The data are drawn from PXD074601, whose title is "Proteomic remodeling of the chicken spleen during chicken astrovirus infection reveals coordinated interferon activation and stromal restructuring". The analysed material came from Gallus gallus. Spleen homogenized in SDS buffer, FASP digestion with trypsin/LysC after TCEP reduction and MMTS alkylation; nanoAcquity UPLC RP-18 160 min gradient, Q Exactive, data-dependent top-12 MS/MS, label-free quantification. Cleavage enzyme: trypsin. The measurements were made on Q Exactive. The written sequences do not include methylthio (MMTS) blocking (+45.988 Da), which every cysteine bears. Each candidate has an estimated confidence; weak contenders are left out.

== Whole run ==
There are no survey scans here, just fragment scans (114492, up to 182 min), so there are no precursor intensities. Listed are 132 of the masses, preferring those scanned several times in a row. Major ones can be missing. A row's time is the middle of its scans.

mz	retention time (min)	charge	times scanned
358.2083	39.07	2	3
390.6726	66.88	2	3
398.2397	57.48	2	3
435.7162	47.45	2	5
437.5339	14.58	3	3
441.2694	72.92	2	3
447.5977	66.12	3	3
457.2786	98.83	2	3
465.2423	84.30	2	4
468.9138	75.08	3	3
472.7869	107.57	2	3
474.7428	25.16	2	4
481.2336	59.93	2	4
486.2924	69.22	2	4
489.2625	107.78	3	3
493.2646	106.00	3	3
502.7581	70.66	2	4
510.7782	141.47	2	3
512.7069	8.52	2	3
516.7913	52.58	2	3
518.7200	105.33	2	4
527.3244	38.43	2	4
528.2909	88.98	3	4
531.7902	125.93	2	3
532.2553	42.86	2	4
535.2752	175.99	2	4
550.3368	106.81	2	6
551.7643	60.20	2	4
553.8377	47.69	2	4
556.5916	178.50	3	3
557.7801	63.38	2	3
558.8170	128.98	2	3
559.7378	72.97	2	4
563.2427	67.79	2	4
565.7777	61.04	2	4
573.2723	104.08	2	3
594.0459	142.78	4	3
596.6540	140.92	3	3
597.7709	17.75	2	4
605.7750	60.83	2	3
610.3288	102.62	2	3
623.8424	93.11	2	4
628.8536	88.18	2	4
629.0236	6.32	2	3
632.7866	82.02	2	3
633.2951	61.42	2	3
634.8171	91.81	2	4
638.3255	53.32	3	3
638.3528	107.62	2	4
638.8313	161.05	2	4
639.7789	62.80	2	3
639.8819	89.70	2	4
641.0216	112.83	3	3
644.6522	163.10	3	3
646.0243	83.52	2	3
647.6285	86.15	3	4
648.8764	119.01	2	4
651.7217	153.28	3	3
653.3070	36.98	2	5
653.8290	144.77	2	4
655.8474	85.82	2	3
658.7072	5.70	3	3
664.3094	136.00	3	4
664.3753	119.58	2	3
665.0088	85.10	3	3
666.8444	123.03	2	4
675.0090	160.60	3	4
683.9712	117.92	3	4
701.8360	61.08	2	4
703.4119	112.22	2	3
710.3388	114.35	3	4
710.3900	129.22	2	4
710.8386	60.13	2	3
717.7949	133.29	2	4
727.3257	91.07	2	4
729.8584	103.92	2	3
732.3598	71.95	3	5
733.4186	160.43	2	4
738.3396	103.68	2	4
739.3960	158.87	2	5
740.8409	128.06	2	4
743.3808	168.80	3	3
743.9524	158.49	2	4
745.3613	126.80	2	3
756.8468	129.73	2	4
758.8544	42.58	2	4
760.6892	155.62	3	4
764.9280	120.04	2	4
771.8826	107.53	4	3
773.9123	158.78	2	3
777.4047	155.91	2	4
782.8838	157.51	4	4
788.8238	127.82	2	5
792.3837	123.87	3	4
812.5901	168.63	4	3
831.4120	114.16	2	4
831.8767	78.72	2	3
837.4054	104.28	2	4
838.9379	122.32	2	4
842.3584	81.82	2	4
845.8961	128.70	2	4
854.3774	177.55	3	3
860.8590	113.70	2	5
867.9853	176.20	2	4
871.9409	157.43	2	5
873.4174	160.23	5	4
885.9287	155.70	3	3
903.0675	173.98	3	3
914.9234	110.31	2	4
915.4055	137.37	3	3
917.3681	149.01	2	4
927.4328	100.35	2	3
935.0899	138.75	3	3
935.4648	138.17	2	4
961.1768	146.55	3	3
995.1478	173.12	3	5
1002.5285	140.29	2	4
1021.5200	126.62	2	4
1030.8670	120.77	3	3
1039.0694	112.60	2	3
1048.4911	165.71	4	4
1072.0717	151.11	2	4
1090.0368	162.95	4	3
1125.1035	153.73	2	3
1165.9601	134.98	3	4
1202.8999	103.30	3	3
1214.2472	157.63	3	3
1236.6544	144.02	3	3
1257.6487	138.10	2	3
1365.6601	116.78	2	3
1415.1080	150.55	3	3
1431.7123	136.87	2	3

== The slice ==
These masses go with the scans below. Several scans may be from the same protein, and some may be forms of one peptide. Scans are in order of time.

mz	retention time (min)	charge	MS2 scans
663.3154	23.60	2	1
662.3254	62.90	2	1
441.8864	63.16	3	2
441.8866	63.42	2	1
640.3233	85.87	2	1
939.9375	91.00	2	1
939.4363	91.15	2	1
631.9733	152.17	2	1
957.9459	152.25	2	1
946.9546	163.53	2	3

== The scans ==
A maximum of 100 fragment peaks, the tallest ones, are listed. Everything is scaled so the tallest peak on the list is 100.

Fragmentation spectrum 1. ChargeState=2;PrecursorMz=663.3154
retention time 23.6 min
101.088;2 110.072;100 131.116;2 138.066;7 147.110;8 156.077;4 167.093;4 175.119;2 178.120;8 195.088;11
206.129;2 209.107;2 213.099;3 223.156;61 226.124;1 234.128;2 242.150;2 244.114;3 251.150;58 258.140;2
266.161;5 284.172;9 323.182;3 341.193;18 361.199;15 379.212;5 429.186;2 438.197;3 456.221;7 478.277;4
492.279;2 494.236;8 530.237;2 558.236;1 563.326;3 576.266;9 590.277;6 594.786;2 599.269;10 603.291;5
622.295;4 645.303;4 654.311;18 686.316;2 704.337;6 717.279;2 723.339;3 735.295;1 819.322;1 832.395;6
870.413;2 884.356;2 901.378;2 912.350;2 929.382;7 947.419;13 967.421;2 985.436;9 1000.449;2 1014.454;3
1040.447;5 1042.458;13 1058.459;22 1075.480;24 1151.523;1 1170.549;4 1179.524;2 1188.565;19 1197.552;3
Interpreted peaks: -
First choice: unidentified

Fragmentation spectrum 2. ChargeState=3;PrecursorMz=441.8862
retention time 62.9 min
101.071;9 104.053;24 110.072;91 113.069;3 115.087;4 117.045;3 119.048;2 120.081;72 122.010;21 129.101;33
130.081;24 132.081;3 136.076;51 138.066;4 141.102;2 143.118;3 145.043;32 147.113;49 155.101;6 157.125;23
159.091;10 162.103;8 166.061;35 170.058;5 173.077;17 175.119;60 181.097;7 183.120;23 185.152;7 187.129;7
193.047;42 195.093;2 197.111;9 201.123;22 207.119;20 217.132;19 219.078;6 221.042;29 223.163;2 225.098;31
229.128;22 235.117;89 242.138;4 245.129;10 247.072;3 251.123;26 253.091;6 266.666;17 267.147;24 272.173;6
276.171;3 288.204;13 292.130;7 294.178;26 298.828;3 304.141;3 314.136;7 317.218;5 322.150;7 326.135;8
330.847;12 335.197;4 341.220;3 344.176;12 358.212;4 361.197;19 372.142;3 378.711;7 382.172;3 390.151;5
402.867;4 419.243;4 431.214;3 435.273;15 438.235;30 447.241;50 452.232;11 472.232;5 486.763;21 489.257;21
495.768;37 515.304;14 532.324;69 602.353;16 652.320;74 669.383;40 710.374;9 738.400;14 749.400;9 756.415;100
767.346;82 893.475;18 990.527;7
Interpreted peaks: immonium H = 110.072 | immonium F = 120.081 | a1 = 122.010 | y1 = 175.119 | a2 = 193.047 | int. PF-CO = 217.132 | b2 = 221.042 | int. HS = 225.098 | int. PH = 235.117 | int. PF = 245.129 | y4^2+ = 266.666 | y2 = 288.204 | int. PHS-H2O = 304.141 | int. PHS = 322.150 | y8^3+ = 330.847 | y5^2+ = 335.197 | int. PFL = 358.212 | y6^2+ = 378.711 | int. AIPH = 419.243 | y3 = 435.273 | y7-H2O^2+ = 438.235 | y7^2+ = 447.241 | y8-H2O^2+ = 486.763 | y8^2+ = 495.768 | y4 = 532.324 | y5 = 669.383 | y6-H2O = 738.400 | y6 = 756.415 | y7 = 893.475 | y8 = 990.527
First choice: CAIPHSHPFLR
Est. probability: 99%
Source protein: Phospholipase A2 (B8QN52)

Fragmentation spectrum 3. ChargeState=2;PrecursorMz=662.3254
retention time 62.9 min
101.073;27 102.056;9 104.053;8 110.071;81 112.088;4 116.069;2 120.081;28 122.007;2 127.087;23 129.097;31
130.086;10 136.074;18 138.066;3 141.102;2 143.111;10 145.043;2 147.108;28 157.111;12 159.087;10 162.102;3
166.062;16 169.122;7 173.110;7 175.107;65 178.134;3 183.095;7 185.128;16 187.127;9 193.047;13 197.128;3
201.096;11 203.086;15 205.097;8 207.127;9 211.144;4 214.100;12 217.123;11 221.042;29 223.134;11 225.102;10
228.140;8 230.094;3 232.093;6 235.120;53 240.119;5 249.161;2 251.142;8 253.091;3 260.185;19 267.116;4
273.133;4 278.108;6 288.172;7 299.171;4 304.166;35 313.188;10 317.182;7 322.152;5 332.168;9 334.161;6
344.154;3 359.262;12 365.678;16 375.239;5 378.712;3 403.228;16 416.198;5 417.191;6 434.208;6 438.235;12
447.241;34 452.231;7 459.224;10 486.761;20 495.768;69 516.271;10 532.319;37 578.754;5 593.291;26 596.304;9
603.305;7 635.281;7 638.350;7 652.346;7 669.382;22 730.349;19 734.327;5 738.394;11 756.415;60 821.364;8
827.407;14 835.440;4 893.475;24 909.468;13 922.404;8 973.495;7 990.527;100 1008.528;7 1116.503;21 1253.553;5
Same neutral mass as scan 2, in a different charge state and at about the same time. Shared peaks include that scan's y4, y5, y6, y6^2+, y7, y7^2+, y8 and y8^2+.
Interpreted peaks: immonium H = 110.071 | immonium R-NH3 = 112.088 | immonium F = 120.081 | a2 = 193.047 | b2 = 221.042 | int. PHS = 322.152 | y6^2+ = 378.712 | y7-H2O^2+ = 438.235 | y7^2+ = 447.241 | y8-H2O^2+ = 486.761 | y8^2+ = 495.768 | y4 = 532.319 | y5 = 669.382 | y6 = 756.415 | y7 = 893.475 | y8-NH3 = 973.495 | y8 = 990.527
First choice: CAIPHSHPFLR
Est. probability: 99%
Source protein: Phospholipase A2 (B8QN52)

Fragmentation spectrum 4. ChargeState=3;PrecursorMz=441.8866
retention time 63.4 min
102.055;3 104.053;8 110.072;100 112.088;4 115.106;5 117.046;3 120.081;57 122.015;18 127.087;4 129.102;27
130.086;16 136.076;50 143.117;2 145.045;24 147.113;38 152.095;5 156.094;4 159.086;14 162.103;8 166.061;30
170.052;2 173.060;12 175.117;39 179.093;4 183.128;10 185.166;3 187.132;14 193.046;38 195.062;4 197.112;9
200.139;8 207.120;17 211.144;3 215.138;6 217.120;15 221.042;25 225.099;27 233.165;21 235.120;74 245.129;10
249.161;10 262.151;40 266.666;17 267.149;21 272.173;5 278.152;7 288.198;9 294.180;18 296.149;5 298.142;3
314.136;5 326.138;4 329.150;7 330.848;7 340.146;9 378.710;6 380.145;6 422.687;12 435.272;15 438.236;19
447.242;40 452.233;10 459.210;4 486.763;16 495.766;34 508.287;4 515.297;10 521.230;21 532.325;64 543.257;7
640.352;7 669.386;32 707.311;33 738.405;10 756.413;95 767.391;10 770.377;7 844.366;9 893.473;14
The same precursor as scan 2. Recurring here: scan 2's y4^2+, y5, y6, y6^2+, y7, y7^2+, y8^2+ and y8^3+.
Interpreted peaks: immonium H = 110.072 | immonium R-NH3 = 112.088 | immonium F = 120.081 | y1 = 175.117 | a2 = 193.046 | int. IP = 211.144 | b2 = 221.042 | int. HS = 225.099 | int. PH = 235.120 | int. PF = 245.129 | y4^2+ = 266.666 | y8^3+ = 330.848 | y6^2+ = 378.710 | y3 = 435.272 | y7-H2O^2+ = 438.236 | y7^2+ = 447.242 | int. PHSH = 459.210 | y8-H2O^2+ = 486.763 | y8^2+ = 495.766 | y4-NH3 = 515.297 | y4 = 532.325 | y5 = 669.386 | y6-H2O = 738.405 | y6 = 756.413 | y7 = 893.473
First choice: CAIPHSHPFLR
Est. probability: 99%
Source protein: Phospholipase A2 (B8QN52)

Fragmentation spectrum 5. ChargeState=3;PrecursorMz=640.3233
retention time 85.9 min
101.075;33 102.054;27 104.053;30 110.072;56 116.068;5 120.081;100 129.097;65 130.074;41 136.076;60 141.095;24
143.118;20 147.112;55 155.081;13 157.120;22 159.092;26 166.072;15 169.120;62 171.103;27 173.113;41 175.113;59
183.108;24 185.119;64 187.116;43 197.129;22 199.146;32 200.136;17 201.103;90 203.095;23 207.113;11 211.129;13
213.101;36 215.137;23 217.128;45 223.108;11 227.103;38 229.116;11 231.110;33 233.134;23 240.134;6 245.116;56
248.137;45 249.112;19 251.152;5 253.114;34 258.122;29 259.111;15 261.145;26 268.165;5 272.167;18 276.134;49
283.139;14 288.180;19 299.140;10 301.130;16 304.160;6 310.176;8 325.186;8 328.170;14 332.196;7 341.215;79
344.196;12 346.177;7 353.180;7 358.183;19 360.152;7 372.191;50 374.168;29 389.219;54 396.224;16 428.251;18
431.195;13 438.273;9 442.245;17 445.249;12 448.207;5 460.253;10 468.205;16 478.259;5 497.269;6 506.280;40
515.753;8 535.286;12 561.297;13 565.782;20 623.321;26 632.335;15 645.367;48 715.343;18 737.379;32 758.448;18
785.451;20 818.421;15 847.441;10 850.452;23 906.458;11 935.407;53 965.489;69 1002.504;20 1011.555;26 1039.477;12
Interpreted peaks: -
First choice: not identified

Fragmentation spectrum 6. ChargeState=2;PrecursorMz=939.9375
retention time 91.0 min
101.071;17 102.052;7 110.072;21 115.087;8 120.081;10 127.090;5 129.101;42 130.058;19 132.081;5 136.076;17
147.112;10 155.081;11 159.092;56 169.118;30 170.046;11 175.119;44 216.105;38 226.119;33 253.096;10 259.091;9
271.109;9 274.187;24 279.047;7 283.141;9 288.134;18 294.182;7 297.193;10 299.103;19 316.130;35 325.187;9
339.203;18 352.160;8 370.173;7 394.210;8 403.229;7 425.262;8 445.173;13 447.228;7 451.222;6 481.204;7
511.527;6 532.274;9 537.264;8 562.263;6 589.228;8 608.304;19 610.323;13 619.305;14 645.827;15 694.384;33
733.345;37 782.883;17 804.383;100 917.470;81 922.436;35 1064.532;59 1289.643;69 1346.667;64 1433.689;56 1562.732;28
Interpreted peaks: immonium Q = 101.071 | immonium F = 120.081 | int. GP = 155.081 | immonium W = 159.092 | y1 = 175.119 | int. PQ = 226.119 | int. EE = 259.091 | y2 = 274.187 | int. GPQ = 283.141 | a2 = 288.134 | b2 = 316.130 | int. SGPQ = 370.173 | y3 = 403.229 | b3 = 445.173 | y4 = 532.274 | b5 = 589.228 | y5 = 619.305 | y6 = 733.345 | y7 = 804.383 | y8 = 917.470 | y9 = 1064.532 | y11 = 1289.643 | y12 = 1346.667 | y13 = 1433.689 | y14 = 1562.732
First choice: WEESGPQFIANSEEVR as its M+1 isotope
Est. probability: 99%
Source protein: Mitotic spindle assembly checkpoint protein MAD2A (MAD2L1, A0A1L1RLV7)

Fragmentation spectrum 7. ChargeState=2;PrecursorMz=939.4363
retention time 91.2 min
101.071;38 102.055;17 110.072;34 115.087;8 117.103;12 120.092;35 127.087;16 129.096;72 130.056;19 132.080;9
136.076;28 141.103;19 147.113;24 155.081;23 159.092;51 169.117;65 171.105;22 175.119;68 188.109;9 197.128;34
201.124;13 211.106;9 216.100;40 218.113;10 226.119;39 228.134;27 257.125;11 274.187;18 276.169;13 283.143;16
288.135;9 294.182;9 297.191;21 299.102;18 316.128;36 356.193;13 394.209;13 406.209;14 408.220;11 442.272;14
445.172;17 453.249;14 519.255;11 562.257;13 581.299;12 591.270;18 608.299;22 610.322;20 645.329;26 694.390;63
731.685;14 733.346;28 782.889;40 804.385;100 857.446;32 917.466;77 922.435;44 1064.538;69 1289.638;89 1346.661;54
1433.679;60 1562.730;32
Interpreted peaks: immonium Q = 101.071 | immonium E = 102.055 | int. GP-CO = 127.087 | int. GP = 155.081 | immonium W = 159.092 | y1 = 175.119 | int. PQ = 226.119 | y2 = 274.187 | a2 = 288.135 | b2 = 316.128 | b3 = 445.172 | y11^2+ = 645.329 | y6 = 733.346 | y7 = 804.385 | y8 = 917.466 | y9 = 1064.538 | y11 = 1289.638 | y12 = 1346.661 | y13 = 1433.679 | y14 = 1562.730
First choice: WEESGPQFIANSEEVR
Est. probability: 99%
Source protein: Mitotic spindle assembly checkpoint protein MAD2A (MAD2L1, A0A1L1RLV7)

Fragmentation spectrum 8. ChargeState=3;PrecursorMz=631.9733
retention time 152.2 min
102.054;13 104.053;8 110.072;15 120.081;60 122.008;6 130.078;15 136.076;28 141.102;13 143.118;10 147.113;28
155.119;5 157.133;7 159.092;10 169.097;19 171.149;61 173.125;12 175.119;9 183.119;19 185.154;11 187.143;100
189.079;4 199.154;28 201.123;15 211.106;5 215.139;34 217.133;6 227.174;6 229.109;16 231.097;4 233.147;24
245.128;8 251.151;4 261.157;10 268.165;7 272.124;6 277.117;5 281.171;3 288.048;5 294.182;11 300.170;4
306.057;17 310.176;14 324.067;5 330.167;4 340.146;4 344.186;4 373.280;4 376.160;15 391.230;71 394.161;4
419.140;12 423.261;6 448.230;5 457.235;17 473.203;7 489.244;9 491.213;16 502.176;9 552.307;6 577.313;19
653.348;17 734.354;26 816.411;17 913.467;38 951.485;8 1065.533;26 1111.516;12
Interpreted peaks: immonium E = 102.054 | immonium Y = 136.076 | y1 = 147.113 | a2 = 187.143 | b2 = 215.139 | int. CSS-H2O = 306.057 | y2 = 310.176 | int. CSS = 324.067 | int. LDT = 330.167 | int. YTE = 394.161 | y3 = 423.261 | y7-H2O^2+ = 448.230 | y7^2+ = 457.235 | int. PYTE = 491.213 | y4 = 552.307 | y5 = 653.348 | y6 = 816.411 | y7 = 913.467 | y9-H2O = 1111.516
First choice: TICSSILDTPYTEIYK as its M+1 isotope
Est. probability: 99%
Source protein: Phospholipase A2 (B8QN52)

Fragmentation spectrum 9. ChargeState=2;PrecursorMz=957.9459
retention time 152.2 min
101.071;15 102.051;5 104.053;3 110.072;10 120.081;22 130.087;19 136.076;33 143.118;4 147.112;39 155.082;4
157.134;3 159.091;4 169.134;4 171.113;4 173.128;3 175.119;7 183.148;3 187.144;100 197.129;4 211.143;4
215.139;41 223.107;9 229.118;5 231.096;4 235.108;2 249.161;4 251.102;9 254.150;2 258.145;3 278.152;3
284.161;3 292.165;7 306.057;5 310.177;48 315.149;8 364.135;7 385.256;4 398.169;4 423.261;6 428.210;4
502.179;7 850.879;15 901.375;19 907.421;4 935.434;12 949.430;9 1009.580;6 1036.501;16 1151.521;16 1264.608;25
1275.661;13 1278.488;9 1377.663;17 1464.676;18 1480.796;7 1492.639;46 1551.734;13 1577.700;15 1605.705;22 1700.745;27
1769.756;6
Interpreted peaks: y1-NH3 = 130.087 | immonium Y = 136.076 | y1 = 147.112 | a2 = 187.144 | b2-H2O = 197.129 | b2 = 215.139 | int. LD = 229.118 | y2-H2O = 292.165 | y2 = 310.177 | b3 = 364.135 | y3 = 423.261 | y14^2+ = 850.879 | y15^2+ = 907.421 | y7 = 935.434 | precursor-NH3^2+ = 949.430 | y8 = 1036.501 | y9 = 1151.521 | y10 = 1264.608 | b13 = 1492.639 | y13 = 1551.734 | b14 = 1605.705 | y14 = 1700.745
First choice: TICSSILDTPYTEIYK with a sodium ion in place of a proton (+21.982 Da); the site is not settled
Est. probability: 90%
Source protein: Phospholipase A2 (B8QN52)

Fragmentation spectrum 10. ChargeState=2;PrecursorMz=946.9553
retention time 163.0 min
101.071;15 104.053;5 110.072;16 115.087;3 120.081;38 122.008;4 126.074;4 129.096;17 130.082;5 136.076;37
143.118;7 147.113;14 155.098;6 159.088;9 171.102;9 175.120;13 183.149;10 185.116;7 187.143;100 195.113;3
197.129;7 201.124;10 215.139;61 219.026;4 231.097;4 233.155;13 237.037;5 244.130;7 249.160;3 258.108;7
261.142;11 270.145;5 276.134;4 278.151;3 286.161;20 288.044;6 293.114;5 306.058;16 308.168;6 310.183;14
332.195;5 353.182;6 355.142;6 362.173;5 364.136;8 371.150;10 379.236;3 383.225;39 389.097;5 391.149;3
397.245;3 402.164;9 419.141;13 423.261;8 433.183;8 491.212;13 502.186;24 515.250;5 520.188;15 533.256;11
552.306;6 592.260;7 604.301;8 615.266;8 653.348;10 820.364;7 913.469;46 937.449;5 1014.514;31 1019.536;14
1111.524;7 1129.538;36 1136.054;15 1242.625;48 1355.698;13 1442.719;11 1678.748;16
Against scan 9, this peptide measures about 21.98 Da lighter. The peaks in common include scan 9's b2, b3, y1 and y3. Shifted by that mass: that scan's y7 to 913.469, y8 to 1014.514, y9 to 1129.538, y10 to 1242.625, y14 to 1678.748.
Interpreted peaks: immonium Y = 136.076 | y1 = 147.113 | a2 = 187.143 | b2-H2O = 197.129 | int. SI = 201.124 | b2 = 215.139 | int. CS-H2O = 219.026 | int. TE = 231.097 | int. CS = 237.037 | int. TPY = 362.173 | b3 = 364.136 | y3 = 423.261 | int. PYTE = 491.212 | b5-H2O = 520.188 | y4 = 552.306 | int. PYTEI = 604.301 | y5 = 653.348 | y7 = 913.469 | y8 = 1014.514 | y9-H2O = 1111.524 | y9 = 1129.538 | y10 = 1242.625 | y11 = 1355.698 | y12 = 1442.719 | y14 = 1678.748
First choice: TICSSILDTPYTEIYK
Est. probability: 99%
Source protein: Phospholipase A2 (B8QN52)

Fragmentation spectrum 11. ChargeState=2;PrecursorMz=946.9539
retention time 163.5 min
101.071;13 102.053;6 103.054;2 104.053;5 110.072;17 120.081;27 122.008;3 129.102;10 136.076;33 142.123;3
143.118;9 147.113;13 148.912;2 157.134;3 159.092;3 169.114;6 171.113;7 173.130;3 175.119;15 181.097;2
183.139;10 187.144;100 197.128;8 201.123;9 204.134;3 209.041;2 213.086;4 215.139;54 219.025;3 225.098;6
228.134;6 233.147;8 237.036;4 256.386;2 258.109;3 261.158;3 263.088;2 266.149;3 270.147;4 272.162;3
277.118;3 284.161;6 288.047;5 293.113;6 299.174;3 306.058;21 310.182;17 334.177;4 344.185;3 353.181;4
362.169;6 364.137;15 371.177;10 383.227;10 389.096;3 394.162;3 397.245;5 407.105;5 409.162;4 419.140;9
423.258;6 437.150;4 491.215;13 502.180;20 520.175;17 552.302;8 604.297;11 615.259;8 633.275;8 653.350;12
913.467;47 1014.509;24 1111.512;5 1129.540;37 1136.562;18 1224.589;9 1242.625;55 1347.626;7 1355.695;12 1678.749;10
Same precursor as scan 10. The peaks in common include scan 10's y3, y4, y5, y7, y8, y9, y10 and y11.
Interpreted peaks: y1-H2O = 129.102 | immonium Y = 136.076 | y1 = 147.113 | int. SI-CO = 173.130 | a2 = 187.144 | b2-H2O = 197.128 | int. SI = 201.123 | int. CS-CO = 209.041 | b2 = 215.139 | int. CS-H2O = 219.025 | int. CS = 237.036 | int. IC = 263.088 | int. TPY = 362.169 | b3 = 364.137 | int. YTE = 394.162 | y3 = 423.258 | int. ICSS = 437.150 | int. PYTE = 491.215 | y4 = 552.302 | int. PYTEI = 604.297 | b6-H2O = 633.275 | y5 = 653.350 | y7 = 913.467 | y8 = 1014.509 | y9 = 1129.540 | y10 = 1242.625 | y11 = 1355.695
First choice: TICSSILDTPYTEIYK
Est. probability: 99%
Source protein: Phospholipase A2 (B8QN52)

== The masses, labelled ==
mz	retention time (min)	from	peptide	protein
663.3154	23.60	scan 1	unknown	-
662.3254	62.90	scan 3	CAIPHSHPFLR	Phospholipase A2 (B8QN52)
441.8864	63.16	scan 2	CAIPHSHPFLR	Phospholipase A2 (B8QN52)
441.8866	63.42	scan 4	CAIPHSHPFLR	Phospholipase A2 (B8QN52)
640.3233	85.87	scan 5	unknown	-
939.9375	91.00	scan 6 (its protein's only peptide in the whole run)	WEESGPQFIANSEEVR as its M+1 isotope	MAD2L1 (rests on one peptide)
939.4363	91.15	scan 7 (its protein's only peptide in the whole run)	WEESGPQFIANSEEVR	MAD2L1 (rests on one peptide)
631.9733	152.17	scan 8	TICSSILDTPYTEIYK as its M+1 isotope	Phospholipase A2 (B8QN52)
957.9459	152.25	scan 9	TICSSILDTPYTEIYK, carrying a sodium ion in place of a proton (+21.982 Da) at an undetermined site	Phospholipase A2 (B8QN52)
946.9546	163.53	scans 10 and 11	TICSSILDTPYTEIYK	Phospholipase A2 (B8QN52)

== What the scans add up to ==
- Scans 2, 3, 4, 8, 9, 10 and 11: 2 peptides of Phospholipase A2 (B8QN52). These scans cover residues 33-43 and 81-96 of its 148 residues.